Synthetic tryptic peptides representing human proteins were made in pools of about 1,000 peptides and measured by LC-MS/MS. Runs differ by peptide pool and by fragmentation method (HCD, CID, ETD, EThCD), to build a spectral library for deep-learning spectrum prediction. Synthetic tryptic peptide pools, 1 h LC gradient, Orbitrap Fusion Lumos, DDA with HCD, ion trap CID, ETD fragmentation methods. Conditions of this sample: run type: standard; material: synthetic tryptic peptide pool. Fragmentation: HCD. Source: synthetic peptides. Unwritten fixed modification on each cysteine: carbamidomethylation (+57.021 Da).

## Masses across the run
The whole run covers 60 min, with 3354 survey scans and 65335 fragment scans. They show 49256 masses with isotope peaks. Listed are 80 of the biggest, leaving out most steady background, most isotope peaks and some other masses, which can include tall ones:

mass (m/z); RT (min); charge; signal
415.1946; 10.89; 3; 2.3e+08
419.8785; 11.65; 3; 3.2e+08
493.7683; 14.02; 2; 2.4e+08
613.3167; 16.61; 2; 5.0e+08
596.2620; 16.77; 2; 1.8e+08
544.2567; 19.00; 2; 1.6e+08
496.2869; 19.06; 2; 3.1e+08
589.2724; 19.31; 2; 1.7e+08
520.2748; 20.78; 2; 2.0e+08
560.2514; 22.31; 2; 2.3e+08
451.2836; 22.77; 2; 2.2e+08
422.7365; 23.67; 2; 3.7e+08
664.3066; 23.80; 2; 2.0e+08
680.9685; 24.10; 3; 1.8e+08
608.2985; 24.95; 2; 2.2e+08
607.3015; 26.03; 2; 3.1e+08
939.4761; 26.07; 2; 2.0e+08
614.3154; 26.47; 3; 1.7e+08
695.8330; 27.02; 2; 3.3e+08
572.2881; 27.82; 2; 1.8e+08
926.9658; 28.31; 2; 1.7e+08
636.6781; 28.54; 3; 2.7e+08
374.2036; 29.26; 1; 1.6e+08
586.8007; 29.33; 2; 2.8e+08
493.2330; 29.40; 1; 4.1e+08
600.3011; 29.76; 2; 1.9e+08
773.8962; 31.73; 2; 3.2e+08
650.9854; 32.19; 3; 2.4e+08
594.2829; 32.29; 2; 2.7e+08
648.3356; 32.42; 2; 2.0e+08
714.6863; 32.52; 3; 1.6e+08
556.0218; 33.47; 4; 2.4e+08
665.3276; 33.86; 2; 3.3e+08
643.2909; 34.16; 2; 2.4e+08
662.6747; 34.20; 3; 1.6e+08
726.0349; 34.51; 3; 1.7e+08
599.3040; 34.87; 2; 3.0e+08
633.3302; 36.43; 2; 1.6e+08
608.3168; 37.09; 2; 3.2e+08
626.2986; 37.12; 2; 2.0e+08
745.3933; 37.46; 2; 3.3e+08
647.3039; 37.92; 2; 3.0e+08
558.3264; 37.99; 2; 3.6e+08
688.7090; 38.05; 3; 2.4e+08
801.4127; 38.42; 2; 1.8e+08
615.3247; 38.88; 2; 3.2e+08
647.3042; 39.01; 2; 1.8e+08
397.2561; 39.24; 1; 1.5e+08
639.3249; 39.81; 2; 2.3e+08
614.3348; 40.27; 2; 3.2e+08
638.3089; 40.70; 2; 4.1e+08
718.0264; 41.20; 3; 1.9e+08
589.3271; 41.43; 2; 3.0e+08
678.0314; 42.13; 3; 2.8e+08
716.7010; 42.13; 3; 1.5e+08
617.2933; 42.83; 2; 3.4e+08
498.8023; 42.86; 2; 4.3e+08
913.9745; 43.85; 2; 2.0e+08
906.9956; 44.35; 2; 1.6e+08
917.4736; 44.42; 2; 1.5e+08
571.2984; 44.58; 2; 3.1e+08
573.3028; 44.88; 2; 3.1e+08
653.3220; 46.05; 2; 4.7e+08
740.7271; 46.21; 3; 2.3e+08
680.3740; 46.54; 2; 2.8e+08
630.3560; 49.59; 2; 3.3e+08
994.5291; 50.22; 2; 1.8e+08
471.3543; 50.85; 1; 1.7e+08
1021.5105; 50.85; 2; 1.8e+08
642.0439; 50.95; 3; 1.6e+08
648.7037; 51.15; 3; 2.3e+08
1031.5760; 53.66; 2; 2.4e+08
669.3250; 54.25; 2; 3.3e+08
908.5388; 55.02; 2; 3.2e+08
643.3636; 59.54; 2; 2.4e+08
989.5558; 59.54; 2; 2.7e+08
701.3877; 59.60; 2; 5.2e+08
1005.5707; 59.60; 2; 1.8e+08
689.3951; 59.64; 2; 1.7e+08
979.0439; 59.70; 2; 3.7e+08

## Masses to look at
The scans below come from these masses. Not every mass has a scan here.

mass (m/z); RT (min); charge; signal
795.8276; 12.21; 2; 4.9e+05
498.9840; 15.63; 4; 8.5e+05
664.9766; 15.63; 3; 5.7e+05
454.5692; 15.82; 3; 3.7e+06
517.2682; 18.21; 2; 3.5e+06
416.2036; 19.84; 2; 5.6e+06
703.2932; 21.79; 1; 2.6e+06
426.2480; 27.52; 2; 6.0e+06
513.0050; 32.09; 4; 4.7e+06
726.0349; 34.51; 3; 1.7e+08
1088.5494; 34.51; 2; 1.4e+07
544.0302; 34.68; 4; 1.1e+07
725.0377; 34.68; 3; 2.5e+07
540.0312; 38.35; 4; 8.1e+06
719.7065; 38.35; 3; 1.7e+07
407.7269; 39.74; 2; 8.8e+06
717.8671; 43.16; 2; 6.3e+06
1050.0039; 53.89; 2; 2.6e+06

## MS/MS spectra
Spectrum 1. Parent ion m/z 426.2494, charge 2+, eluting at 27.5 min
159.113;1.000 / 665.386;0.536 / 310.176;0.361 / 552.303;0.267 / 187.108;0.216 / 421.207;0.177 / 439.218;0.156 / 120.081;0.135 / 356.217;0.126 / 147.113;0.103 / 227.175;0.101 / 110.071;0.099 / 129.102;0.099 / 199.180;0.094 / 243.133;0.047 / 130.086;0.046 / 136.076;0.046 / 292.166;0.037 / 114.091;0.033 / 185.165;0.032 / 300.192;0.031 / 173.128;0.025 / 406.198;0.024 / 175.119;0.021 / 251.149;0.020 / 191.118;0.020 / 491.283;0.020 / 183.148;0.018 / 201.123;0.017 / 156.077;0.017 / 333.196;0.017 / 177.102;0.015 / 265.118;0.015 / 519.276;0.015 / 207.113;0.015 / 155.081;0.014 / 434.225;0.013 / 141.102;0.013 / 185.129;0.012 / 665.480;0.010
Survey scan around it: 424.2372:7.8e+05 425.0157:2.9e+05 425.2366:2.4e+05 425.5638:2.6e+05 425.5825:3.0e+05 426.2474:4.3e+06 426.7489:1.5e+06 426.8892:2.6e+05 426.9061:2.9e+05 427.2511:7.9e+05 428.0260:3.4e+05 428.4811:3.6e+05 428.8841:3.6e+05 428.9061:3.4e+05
Plausible peptides:
1. SVIIEYK (0.99)
Peak assignments: y1-H2O (129.102), y1-NH3 (130.086), immonium Y (136.076), y1 (147.113), a2 (159.113), b2 (187.108), internal-II-CO (199.180), internal-II (227.175), internal-IE (243.133), y2-H2O (292.166), b3 (300.192), y2 (310.176), y5^2 (333.196), internal-IIE (356.217), internal-IEY (406.198), y3-H2O (421.207), y3 (439.218), internal-IIEY (519.276), y4 (552.303), y5 (665.386)

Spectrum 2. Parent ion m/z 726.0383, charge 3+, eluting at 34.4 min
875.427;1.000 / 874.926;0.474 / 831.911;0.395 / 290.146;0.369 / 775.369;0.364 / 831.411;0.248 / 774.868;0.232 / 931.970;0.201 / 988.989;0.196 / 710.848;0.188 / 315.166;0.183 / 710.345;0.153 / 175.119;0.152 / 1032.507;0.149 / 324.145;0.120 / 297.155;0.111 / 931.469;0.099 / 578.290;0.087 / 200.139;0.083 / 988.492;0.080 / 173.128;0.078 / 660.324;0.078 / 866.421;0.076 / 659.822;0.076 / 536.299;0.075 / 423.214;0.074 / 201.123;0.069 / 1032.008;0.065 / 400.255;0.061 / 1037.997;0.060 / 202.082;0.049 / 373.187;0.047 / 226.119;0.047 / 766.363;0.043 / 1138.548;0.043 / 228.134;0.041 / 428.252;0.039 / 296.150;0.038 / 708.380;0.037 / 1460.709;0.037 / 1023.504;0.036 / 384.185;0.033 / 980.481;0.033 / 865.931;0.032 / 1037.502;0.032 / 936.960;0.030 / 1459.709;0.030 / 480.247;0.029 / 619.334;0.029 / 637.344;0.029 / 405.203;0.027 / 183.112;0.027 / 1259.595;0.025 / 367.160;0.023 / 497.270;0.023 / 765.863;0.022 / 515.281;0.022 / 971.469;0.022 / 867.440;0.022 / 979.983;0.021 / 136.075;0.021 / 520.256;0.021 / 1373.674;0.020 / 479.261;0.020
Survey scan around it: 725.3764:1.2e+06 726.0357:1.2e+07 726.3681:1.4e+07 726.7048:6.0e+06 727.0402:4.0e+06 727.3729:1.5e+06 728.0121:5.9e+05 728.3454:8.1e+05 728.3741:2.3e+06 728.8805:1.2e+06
Plausible peptides:
1. LSNLSLETYPAPRESLDDR (0.85)
Peak assignments: immonium Y (136.075), a2 (173.128), y1 (175.119), b2-H2O (183.112), internal-NL-CO (200.139), b2 (201.123), internal-SN (202.082), internal-NL (228.134), y2 (290.146), b3-H2O (297.155), b3 (315.166), internal-RES (373.187), a4 (400.255), b4 (428.252), b5-H2O (497.270), b5 (515.281), y10^2 (578.290), y11^2 (659.822), y11^2 isotope (660.324), y12^2 (710.345), y12^2 isotope (710.848), y13-H2O^2 (765.863), y13^2 (774.868), y13^2 isotope (775.369), y14^2 (831.411), y14^2 isotope (831.911), y15^2 (874.926), y16^2 (931.469), y16^2 isotope (931.970), y17-NH3^2 (979.983), y17-NH3^2 isotope (980.481), y17^2 (988.492), y18^2 (1032.008), y18^2 isotope (1032.507), y10-NH3 (1138.548)

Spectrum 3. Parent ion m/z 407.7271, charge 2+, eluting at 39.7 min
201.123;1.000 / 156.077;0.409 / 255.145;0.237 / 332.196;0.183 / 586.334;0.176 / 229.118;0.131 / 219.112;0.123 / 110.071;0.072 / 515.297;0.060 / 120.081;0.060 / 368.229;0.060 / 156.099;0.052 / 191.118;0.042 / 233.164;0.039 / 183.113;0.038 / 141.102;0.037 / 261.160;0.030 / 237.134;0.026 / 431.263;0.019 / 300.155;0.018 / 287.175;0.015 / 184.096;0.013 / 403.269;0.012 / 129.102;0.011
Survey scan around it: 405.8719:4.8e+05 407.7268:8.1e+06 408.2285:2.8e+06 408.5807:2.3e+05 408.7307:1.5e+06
Plausible peptides:
1. DIAFIVH (0.99)
Peak assignments: immonium H (110.071), immonium F (120.081), y1 (156.077), internal-AF-CO (191.118), a2 (201.123), internal-AF (219.112), b2 (229.118), internal-FI-CO (233.164), y2-H2O (237.134), y2 (255.145), internal-FI (261.160), b3 (300.155), internal-IAF (332.196), y3 (368.229), internal-AFIV (431.263), y4 (515.297), y5 (586.334)

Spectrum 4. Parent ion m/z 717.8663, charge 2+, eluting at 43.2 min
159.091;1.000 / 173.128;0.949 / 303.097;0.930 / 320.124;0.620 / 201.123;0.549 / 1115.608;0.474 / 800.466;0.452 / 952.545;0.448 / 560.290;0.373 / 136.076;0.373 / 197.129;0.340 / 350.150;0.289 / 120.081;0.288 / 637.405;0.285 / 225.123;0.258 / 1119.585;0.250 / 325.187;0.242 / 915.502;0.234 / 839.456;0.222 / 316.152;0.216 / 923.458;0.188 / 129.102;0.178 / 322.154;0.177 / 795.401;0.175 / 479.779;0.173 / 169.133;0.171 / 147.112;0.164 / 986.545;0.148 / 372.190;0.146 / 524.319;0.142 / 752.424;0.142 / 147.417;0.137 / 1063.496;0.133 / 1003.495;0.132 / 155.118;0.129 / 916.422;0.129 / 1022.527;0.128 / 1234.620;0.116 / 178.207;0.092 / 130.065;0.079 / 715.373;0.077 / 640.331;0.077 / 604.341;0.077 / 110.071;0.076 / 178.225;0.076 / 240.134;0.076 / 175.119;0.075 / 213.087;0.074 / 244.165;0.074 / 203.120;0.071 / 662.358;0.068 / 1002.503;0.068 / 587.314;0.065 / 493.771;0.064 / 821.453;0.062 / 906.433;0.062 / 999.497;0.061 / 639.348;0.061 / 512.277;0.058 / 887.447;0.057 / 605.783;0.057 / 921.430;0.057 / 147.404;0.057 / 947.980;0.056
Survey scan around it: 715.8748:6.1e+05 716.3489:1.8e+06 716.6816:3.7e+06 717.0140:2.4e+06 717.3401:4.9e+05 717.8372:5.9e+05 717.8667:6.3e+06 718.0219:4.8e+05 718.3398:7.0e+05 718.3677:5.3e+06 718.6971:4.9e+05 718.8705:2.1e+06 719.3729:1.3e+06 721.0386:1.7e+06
Plausible peptides:
1. SLDPVQKALYWD (0.99)
Peak assignments: immonium Y (136.076), immonium W (159.091), internal-PV-CO (169.133), a2 (173.128), internal-PV (197.129), b2 (201.123), internal-DP (213.087), b3 (316.152), y2 (320.124), internal-YW-CO (322.154), internal-PVQ (325.187), internal-YW (350.150), b5 (512.277), internal-PVQKA (524.319), y9^2 (560.290), internal-PVQKAL (637.405), b6 (640.331), y6 (795.401), b8-H2O (821.453), b8 (839.456), y7-NH3 (906.433), y7 (923.458), b9 (952.545), y8 (1022.527), b10 (1115.608), y9 (1119.585), y10 (1234.620)

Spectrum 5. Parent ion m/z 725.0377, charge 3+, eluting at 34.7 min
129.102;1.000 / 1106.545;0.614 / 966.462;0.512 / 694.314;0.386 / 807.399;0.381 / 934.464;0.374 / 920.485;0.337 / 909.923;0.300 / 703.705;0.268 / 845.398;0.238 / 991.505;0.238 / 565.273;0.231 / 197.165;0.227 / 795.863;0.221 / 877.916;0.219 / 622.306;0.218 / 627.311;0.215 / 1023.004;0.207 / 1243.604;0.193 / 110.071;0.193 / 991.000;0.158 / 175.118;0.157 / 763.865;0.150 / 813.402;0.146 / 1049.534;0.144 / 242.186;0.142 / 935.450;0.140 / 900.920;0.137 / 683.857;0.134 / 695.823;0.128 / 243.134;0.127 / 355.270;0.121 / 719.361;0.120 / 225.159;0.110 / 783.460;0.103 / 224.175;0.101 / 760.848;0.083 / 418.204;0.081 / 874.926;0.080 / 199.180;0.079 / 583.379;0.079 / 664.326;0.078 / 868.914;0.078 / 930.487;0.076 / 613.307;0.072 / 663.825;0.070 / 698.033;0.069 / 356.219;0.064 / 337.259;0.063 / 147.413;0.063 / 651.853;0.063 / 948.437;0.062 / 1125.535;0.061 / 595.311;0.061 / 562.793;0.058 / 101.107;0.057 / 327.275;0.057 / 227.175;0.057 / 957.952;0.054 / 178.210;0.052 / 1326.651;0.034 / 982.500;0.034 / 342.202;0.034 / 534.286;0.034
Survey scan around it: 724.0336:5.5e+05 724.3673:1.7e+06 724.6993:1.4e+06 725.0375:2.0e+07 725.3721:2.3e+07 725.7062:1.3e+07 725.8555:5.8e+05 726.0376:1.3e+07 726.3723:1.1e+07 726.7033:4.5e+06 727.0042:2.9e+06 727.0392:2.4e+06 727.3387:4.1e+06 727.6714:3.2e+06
Plausible peptides:
1. KLIEVAEM[Oxidation]HGELIEFNER (0.99)
Peak assignments: a1 (101.107), immonium H (110.071), y1 (175.118), internal-LI-CO (199.180), b2-H2O (224.175), b2-NH3 (225.159), internal-LI (227.175), b2 (242.186), internal-IE (243.134), a3 (327.275), b3-H2O (337.259), internal-IEV (342.202), b3 (355.270), internal-LIE (356.219), y3 (418.204), b9^2 (534.286), b10^2 (562.793), y4 (565.273), b5 (583.379), y10-H2O^2 (613.307), y10^2 (622.306), b11^2 (627.311), y11-CH4SO^2 (663.825), y11-CH4SO^2 isotope (664.326), b12^2 (683.857), y5 (694.314), y11^2 (695.823), prec-CH4SO^3 (703.705), prec-NH3^3 (719.361), y13-CH4SO^2 (763.865), b7 (783.460), y13^2 (795.863), y6 (807.399), y14-CH4SO^2 (813.402), y14^2 (845.398), y15-CH4SO^2 (877.916), y15-H2O^2 (900.920), y15^2 (909.923), y7 (920.485), b8 (930.487), y16-CH4SO^2 (934.464), y16-NH3^2 (957.952), y16^2 (966.462), y17-CH4SO^2 (991.000), y17-CH4SO^2 isotope (991.505), y17^2 (1023.004), y8 (1049.534), y9 (1106.545), y10 (1243.604), y11-CH4SO (1326.651)

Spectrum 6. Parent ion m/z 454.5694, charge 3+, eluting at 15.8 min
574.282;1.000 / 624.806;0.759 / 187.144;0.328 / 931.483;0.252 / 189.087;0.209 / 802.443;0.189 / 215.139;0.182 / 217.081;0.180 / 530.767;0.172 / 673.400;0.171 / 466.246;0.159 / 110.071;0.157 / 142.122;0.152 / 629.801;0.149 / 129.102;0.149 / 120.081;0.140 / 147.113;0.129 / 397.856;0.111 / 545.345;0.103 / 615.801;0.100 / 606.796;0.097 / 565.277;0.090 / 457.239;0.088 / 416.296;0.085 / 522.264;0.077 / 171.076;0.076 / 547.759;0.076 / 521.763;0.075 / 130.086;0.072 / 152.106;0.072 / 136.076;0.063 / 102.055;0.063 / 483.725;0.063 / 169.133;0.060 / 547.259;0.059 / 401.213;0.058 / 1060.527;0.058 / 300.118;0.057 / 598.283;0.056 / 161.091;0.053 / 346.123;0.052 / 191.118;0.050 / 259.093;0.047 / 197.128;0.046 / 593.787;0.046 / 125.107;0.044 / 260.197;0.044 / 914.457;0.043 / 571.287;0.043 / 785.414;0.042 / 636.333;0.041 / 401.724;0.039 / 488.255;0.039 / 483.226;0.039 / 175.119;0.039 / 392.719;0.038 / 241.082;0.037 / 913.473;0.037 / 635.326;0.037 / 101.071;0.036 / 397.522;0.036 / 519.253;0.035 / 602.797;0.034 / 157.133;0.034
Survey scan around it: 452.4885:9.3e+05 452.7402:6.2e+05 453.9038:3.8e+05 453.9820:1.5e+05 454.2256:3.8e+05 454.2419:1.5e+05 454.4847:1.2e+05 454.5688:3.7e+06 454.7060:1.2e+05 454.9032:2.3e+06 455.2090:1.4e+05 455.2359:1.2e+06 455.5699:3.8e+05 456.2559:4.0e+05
Plausible peptides:
1. LTSEEEQERLK (0.99)
Peak assignments: immonium Q (101.071), immonium E (102.055), y1-H2O (129.102), y1-NH3 (130.086), y1 (147.113), internal-TS-CO (161.091), internal-TS-H2O (171.076), a2 (187.144), internal-TS (189.087), b2-H2O (197.128), b2 (215.139), internal-SE (217.081), internal-EE-H2O (241.082), internal-EE (259.093), y2 (260.197), internal-SEE (346.123), y6-H2O^2 (392.719), y6^2 (401.724), y3 (416.296), y7-H2O^2 (457.239), y7^2 (466.246), y8-H2O^2 (521.763), y8-H2O^2 isotope (522.264), y8^2 (530.767), y4 (545.345), y9-H2O^2 (565.277), y9^2 (574.282), y10-H2O^2 (615.801), y10^2 (624.806), y5 (673.400), y6-NH3 (785.414), y6 (802.443), y7-H2O (913.473), y7-NH3 (914.457), y7 (931.483), y8 (1060.527)

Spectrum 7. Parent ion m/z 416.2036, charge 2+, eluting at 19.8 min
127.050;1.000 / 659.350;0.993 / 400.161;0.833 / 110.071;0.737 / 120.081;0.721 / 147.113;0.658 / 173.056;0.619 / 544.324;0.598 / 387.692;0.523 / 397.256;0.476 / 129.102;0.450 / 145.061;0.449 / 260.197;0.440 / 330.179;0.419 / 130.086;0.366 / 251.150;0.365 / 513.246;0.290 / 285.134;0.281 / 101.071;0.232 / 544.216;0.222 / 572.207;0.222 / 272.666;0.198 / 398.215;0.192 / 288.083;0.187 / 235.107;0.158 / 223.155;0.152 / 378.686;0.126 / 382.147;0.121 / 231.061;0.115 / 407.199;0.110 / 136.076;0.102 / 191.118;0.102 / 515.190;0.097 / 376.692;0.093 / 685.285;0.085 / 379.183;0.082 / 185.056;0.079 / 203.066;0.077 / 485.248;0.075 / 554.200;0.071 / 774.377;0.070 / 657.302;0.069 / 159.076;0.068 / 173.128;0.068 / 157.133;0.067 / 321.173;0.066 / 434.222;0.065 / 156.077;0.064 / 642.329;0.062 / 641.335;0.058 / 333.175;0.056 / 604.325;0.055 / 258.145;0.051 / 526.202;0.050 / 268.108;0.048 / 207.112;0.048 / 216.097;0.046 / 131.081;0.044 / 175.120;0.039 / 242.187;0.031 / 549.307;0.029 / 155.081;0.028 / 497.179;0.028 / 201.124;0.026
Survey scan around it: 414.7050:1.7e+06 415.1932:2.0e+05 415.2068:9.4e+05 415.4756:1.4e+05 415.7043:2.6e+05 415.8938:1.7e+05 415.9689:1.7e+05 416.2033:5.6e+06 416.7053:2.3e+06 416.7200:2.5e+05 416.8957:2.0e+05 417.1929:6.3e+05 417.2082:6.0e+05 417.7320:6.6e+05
Plausible peptides:
1. GDDFHIK (0.99)
Peak assignments: immonium H (110.071), immonium F (120.081), y1-H2O (129.102), y1-NH3 (130.086), a2 (145.061), y1 (147.113), b2 (173.056), internal-DD-CO (203.066), internal-HI-CO (223.155), internal-DD (231.061), y2-H2O (242.187), internal-HI (251.150), y2 (260.197), y4^2 (272.666), internal-FH (285.134), b3 (288.083), y5-H2O^2 (321.173), y5^2 (330.179), y6-H2O^2 (378.686), y6-NH3^2 (379.183), y6^2 (387.692), y3 (397.256), internal-FHI (398.215), internal-DFH (400.161), prec-H2O^2 (407.199), internal-DFHI (513.246), internal-DDFH (515.190), a5 (544.216), y4 (544.324), b5-H2O (554.200), b5 (572.207), y5-H2O (641.335), y5-NH3 (642.329), y5 (659.350), y6 (774.377)

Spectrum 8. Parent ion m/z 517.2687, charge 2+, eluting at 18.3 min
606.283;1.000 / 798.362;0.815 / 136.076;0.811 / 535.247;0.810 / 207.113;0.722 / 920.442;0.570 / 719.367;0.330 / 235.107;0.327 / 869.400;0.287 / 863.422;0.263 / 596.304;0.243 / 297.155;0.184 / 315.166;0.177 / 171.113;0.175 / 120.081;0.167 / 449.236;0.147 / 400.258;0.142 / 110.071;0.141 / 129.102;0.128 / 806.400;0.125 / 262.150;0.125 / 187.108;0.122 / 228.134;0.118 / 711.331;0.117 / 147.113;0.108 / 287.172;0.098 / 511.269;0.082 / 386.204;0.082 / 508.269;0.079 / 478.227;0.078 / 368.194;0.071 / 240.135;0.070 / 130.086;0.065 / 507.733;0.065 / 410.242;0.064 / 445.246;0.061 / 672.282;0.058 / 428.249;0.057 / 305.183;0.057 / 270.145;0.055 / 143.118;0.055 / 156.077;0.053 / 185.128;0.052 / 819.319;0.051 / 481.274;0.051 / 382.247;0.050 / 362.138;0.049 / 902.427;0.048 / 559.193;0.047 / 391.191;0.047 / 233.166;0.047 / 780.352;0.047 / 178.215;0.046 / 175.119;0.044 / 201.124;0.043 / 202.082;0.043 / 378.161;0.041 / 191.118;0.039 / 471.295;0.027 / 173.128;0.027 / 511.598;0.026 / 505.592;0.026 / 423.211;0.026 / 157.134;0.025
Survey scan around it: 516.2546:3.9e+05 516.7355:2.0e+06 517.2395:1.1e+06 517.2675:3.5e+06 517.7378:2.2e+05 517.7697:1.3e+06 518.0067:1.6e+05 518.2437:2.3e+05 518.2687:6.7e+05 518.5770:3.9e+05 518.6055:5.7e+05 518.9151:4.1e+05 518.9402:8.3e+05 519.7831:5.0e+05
Plausible peptides:
1. LGGSLAGSESR (0.99)
Peak assignments: a2 (143.118), internal-LA-CO (157.134), b2 (171.113), internal-SL-CO (173.128), y1 (175.119), internal-LA (185.128), internal-SL (201.124), internal-GGS (202.082), b3 (228.134), y2 (262.150), a4 (287.172), b4-H2O (297.155), b4 (315.166), y3 (391.191), a5 (400.258), b5-H2O (410.242), y9-H2O^2 (423.211), b5 (428.249), y4 (478.227), b6-H2O (481.274), y5 (535.247), y6 (606.283), y7 (719.367), y8 (806.400), y9 (863.422), y10-H2O (902.427), y10 (920.442)

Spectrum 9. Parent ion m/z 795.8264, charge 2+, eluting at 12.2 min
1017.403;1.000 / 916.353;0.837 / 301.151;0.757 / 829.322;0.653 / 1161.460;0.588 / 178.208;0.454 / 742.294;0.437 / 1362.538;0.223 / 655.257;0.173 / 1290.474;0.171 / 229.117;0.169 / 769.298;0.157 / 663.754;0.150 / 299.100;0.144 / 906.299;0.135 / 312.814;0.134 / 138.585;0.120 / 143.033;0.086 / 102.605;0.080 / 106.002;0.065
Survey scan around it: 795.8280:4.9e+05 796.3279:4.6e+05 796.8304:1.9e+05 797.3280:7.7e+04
Plausible peptides:
1. LDGGSGSTSSSGCHPGGA (0.90)
Peak assignments: b2 (229.117), y4 (301.151), y7 (655.257), y8 (742.294), y9 (829.322), y10 (916.353), y11 (1017.403), y13 (1161.460), b14 (1290.474), y16 (1362.538)

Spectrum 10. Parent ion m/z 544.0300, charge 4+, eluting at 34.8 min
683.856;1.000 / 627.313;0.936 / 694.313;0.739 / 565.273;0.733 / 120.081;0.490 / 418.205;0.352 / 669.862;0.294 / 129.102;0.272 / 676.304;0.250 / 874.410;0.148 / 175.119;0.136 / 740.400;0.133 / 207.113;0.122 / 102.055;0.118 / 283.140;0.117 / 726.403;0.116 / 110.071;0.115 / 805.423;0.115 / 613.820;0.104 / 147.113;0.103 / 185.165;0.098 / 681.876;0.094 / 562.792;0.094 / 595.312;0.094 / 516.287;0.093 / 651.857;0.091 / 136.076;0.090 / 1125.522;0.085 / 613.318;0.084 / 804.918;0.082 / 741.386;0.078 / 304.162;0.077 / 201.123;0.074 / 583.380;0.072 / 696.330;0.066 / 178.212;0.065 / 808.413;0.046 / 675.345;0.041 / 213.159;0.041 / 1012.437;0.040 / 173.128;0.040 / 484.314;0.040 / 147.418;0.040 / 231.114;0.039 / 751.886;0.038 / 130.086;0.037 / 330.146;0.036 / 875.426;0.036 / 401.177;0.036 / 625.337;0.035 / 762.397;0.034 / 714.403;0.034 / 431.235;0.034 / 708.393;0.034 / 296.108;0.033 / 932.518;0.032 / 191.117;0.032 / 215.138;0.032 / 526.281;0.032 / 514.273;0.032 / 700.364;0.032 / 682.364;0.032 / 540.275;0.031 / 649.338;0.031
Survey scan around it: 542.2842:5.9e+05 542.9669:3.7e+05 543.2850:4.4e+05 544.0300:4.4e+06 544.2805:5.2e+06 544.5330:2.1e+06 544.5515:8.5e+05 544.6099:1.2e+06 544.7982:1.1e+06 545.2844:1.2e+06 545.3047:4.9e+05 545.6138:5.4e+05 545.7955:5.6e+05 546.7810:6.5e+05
Same neutral mass as scan 5, in a different charge state and at about the same time. The peaks in common include scan 5's b5, b10^2, b11^2, b12^2, y1, y3, y4 and y5.
Plausible peptides:
1. KLIEVAEM[Oxidation]HGELIEFNER (0.99)
Peak assignments: immonium E (102.055), immonium H (110.071), immonium F (120.081), y1 (175.119), y4^2 (283.140), y2 (304.162), y3-NH3 (401.177), y3 (418.205), b4 (484.314), b10^2 (562.792), y4 (565.273), b5 (583.380), b11^2 (627.313), b12-NH3^2 (675.345), y5-H2O (676.304), b12^2 (683.856), y5 (694.313), b13^2 (740.400), b14^2 (804.918), b14^2 isotope (805.423)

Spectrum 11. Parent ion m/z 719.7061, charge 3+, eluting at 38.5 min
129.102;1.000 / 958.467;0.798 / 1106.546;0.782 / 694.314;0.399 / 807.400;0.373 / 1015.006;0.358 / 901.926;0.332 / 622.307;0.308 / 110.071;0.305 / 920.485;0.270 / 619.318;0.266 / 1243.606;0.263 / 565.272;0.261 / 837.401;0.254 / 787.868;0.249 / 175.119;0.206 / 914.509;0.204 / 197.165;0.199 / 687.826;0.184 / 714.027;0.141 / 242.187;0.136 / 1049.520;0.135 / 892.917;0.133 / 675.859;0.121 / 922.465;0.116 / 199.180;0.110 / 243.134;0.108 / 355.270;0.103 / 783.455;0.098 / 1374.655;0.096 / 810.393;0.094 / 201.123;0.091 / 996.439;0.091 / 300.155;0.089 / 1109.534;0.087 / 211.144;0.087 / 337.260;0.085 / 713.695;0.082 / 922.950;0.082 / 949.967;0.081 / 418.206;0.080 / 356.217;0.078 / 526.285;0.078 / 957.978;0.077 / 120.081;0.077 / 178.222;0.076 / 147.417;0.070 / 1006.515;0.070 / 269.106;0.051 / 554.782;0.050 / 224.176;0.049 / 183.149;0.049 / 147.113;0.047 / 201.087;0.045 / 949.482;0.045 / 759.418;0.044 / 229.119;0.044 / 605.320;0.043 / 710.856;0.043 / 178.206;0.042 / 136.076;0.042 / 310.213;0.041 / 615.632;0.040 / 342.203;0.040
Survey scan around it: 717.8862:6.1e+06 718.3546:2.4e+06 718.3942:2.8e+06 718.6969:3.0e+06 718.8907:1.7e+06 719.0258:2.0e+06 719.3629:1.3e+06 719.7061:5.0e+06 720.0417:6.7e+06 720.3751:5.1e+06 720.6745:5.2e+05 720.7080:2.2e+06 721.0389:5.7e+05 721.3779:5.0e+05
Relative to scan 10, this peptide measures about 15.99 Da lighter. Recurring here: scan 10's y1, y3, y4 and y5. Moved by the same mass, divided by the ion's charge: scan 10's b11^2 to 619.318, b12^2 to 675.859.
Plausible peptides:
1. KLIEVAEMHGELIEFNER (0.99)
Peak assignments: immonium H (110.071), immonium F (120.081), y1 (175.119), internal-AE (201.087), internal-EV-CO (201.123), b2-H2O (224.176), internal-EV (229.119), b2 (242.187), internal-IE (243.134), internal-MH (269.106), internal-EVA (300.155), b3-H2O (337.260), internal-IEV (342.203), b3 (355.270), internal-LIE (356.217), y3 (418.206), b9^2 (526.285), y4 (565.272), b11^2 (619.318), y10^2 (622.307), b12^2 (675.859), y11^2 (687.826), y5 (694.314), prec-H2O^3 (713.695), prec-NH3^3 (714.027), b7 (783.455), y13^2 (787.868), y6 (807.400), y14^2 (837.401), y15-H2O^2 (892.917), y15^2 (901.926), b8 (914.509), y7 (920.485), y16^2 (958.467), y17^2 (1015.006), y8 (1049.520), y9 (1106.546), y10 (1243.606), y11 (1374.655)

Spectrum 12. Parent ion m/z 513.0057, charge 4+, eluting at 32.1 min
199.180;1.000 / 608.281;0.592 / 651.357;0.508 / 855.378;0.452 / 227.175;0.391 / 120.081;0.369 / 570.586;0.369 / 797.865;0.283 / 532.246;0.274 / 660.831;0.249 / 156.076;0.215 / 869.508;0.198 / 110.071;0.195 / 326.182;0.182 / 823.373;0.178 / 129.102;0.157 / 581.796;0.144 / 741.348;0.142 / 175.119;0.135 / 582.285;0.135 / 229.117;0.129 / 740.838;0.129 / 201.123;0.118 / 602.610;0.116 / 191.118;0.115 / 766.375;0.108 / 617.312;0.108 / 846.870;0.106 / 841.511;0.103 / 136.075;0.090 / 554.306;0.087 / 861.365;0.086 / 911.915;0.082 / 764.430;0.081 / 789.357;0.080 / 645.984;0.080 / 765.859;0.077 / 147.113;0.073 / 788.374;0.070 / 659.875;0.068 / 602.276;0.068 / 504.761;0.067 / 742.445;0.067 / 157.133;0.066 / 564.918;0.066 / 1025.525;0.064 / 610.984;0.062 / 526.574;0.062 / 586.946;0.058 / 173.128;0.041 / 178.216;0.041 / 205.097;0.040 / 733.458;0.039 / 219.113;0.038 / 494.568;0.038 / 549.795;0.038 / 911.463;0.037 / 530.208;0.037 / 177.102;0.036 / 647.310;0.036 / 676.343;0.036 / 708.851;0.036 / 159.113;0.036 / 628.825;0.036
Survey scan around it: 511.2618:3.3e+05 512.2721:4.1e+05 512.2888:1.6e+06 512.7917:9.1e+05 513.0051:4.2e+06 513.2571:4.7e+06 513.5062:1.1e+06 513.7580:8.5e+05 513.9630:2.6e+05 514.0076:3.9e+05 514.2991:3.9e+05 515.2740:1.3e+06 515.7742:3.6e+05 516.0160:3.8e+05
Plausible peptides:
1. LLIDNCSAHNM[Oxidation]LPHLER (0.99)
Peak assignments: immonium H (110.071), y1 (175.119), a2 (199.180), internal-ID-CO (201.123), b2 (227.175), internal-ID (229.117), y5^2 (326.182), y13^3 (532.246), y9-CH4SO^2 (549.795), y4 (554.306), y14^3 (570.586), y9^2 (581.796), y15^3 (608.281), y10^2 (617.312), y11-CH4SO^2 (628.825), y16^3 (645.984), y5 (651.357), y11^2 (660.831), y12-CH4SO^2 (708.851), y12^2 (740.838), y12^2 isotope (741.348), y6 (764.430), y13-CH4SO^2 (765.859), y13-NH3^2 (789.357), y13^2 (797.865), y14-CH4SO^2 (823.373), y14-NH3^2 (846.870), y14^2 (855.378), y15^2 (911.915), y8 (1025.525)

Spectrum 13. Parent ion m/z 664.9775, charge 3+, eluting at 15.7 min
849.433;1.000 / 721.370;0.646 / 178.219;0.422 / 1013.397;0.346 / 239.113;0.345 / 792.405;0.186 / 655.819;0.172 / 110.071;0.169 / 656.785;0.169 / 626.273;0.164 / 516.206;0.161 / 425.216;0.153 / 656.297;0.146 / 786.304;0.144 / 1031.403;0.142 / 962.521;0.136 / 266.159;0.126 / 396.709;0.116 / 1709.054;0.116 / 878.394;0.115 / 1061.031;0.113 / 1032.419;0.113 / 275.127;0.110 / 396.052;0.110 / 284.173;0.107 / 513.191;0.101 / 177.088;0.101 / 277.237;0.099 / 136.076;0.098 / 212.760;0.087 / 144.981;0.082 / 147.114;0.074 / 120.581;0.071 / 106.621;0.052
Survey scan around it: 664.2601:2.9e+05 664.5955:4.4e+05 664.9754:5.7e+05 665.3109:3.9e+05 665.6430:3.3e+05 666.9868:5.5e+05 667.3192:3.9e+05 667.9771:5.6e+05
Plausible peptides:
1. THNCLCTGSLGAGGSVHHK (0.99)
Peak assignments: immonium H (110.071), y1 (147.114), b3^2 (177.088), b2 (239.113), y2-H2O (266.159), internal-HH (275.127), y2 (284.173), y8^2 (396.709), y9^2 (425.216), b4 (513.191), b9^2 (516.206), b5 (626.273), b13-H2O^2 (656.297), b13-NH3^2 (656.785), y7 (721.370), b6 (786.304), y8 (792.405), y9 (849.433), y10 (962.521), b9-H2O (1013.397), b9 (1031.403), b9 isotope (1032.419)

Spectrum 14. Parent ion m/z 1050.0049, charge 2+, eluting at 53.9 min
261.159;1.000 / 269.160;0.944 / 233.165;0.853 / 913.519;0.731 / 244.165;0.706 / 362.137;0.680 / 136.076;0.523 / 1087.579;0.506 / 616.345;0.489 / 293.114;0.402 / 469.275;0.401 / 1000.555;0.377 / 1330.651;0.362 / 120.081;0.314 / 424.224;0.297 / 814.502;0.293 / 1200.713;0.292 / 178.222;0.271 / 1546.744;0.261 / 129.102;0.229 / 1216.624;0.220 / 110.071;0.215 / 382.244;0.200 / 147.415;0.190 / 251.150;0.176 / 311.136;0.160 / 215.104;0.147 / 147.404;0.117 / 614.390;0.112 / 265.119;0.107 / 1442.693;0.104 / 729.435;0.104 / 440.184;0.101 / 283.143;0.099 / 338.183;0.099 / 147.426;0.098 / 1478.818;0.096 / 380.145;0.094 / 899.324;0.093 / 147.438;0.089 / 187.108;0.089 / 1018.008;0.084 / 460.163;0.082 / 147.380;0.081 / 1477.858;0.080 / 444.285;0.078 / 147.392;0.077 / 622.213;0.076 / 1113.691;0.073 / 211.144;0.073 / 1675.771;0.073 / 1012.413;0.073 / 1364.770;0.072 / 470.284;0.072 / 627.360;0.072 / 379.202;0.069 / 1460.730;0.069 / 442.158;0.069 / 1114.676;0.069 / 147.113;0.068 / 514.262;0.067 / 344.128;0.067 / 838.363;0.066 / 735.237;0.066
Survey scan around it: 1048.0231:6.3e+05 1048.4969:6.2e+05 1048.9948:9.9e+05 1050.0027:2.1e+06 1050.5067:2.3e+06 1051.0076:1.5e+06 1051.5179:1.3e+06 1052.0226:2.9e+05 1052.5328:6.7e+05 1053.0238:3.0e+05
Plausible peptides:
1. IFYESENESSPSIFSIHL (0.99)
Peak assignments: immonium H (110.071), immonium F (120.081), immonium Y (136.076), a2 (233.165), y2-H2O (251.150), b2 (261.159), internal-YE-CO (265.119), y2 (269.160), internal-FY-CO (283.143), internal-YE (293.114), internal-FY (311.136), internal-SIH (338.183), internal-YES-H2O (362.137), internal-YES (380.145), y3 (382.244), b3 (424.224), internal-FYE (440.184), internal-ESEN (460.163), y4 (469.275), y4 isotope (470.284), y5 (616.345), y6 (729.435), y8 (913.519), y9 (1000.555), b8 (1012.413), y10 (1087.579), y11 (1216.624), y12 (1330.651), y13-NH3 (1442.693), y14 (1546.744), y15 (1675.771)

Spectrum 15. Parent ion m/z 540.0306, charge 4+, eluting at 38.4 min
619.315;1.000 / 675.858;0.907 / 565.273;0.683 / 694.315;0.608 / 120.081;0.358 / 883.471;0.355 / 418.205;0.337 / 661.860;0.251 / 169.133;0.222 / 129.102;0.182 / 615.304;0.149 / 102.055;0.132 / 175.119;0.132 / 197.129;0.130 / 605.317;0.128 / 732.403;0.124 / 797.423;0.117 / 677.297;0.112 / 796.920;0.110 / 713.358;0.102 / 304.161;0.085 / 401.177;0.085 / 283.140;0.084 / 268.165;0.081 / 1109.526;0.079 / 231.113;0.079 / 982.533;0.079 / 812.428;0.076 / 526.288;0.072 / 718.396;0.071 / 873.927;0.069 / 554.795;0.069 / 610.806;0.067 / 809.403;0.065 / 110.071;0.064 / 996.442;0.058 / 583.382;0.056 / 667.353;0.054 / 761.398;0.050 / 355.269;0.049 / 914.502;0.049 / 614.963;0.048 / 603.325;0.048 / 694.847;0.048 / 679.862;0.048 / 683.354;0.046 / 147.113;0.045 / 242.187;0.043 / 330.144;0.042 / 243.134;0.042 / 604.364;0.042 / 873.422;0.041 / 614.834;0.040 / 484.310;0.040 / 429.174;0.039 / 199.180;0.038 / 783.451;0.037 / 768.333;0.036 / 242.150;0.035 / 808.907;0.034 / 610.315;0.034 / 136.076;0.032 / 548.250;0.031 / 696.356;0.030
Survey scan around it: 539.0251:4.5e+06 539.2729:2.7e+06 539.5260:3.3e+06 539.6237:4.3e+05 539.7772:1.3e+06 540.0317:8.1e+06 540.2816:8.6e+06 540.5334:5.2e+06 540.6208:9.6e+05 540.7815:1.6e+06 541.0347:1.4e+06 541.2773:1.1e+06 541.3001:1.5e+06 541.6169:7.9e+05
Same neutral mass as scan 11, at another charge and at about the same time. The peaks in common include that scan's b8, b9^2, b11^2, b12^2, y1, y3, y4 and y5.
Plausible peptides:
1. KLIEVAEMHGELIEFNER (0.99)
Peak assignments: immonium E (102.055), immonium H (110.071), immonium F (120.081), b3-H2O^2 (169.133), y1 (175.119), b2 (242.187), internal-IE (243.134), y4^2 (283.140), y2 (304.161), b3 (355.269), y3-NH3 (401.177), y3 (418.205), b4 (484.310), b9^2 (526.288), y4-NH3 (548.250), b10^2 (554.795), y4 (565.273), b5 (583.382), b11-H2O^2 (610.315), b11-NH3^2 (610.806), b11^2 (619.315), b12^2 (675.858), y5 (694.315), b13^2 (732.403), b14^2 (796.920), b14^2 isotope (797.423), b8 (914.502)

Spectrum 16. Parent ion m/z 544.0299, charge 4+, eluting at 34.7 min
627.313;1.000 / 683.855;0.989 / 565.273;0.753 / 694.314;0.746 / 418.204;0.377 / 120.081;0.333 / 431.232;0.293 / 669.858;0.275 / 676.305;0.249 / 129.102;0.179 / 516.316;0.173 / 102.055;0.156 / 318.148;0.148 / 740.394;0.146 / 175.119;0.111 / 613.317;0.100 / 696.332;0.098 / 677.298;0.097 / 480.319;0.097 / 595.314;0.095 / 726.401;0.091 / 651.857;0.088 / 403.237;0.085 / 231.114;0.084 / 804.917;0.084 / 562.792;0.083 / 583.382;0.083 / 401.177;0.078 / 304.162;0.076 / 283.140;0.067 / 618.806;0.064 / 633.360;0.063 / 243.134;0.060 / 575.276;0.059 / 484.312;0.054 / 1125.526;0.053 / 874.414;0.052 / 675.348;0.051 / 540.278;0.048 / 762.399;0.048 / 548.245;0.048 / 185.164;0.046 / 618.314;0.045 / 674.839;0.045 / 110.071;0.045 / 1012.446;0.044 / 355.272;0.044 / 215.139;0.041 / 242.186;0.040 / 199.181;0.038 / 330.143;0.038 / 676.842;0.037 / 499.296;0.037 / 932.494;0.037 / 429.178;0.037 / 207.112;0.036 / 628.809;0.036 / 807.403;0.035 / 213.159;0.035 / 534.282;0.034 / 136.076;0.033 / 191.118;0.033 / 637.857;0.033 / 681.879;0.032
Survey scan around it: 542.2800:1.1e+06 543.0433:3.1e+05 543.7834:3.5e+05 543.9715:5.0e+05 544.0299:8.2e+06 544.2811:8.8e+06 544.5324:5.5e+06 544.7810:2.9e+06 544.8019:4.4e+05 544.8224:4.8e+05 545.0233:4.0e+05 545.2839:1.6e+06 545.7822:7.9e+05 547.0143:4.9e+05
Same precursor as scan 10 and at about the same time. Shared peaks include scan 10's b13^2, b14^2, y1, y2, y3, y4, y4^2 and y5.
Plausible peptides:
1. KLIEVAEM[Oxidation]HGELIEFNER (0.99)
Peak assignments: immonium E (102.055), immonium H (110.071), immonium F (120.081), y1 (175.119), internal-IE-CO (215.139), b2 (242.186), internal-IE (243.134), y4^2 (283.140), y2 (304.162), b3 (355.272), y3-NH3 (401.177), y3 (418.204), b4 (484.312), b9^2 (534.282), y4-NH3 (548.245), b10^2 (562.792), y4 (565.273), b5 (583.382), b11-H2O^2 (618.314), b11-NH3^2 (618.806), b11^2 (627.313), b12-NH3^2 (675.348), y5-H2O (676.305), y5-H2O isotope (677.298), b12^2 (683.855), y5 (694.314), b13^2 (740.394), b14^2 (804.917), y6 (807.403)

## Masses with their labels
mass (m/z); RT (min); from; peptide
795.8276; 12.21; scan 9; LDGGSGSTSSSGCHPGGA
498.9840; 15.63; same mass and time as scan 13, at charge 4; THNCLCTGSLGAGGSVHHK
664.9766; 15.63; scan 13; THNCLCTGSLGAGGSVHHK
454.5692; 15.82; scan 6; LTSEEEQERLK
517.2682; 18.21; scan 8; LGGSLAGSESR
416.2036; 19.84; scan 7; GDDFHIK
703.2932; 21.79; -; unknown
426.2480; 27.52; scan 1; SVIIEYK
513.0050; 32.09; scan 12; LLIDNCSAHNM[Oxidation]LPHLER
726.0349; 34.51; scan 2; LSNLSLETYPAPRESLDDR
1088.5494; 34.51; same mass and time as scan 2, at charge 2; LSNLSLETYPAPRESLDDR
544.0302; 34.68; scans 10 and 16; KLIEVAEM[Oxidation]HGELIEFNER
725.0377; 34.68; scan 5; KLIEVAEM[Oxidation]HGELIEFNER
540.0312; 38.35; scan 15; KLIEVAEMHGELIEFNER
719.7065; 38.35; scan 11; KLIEVAEMHGELIEFNER
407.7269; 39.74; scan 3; DIAFIVH
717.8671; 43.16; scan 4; SLDPVQKALYWD
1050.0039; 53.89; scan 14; IFYESENESSPSIFSIHL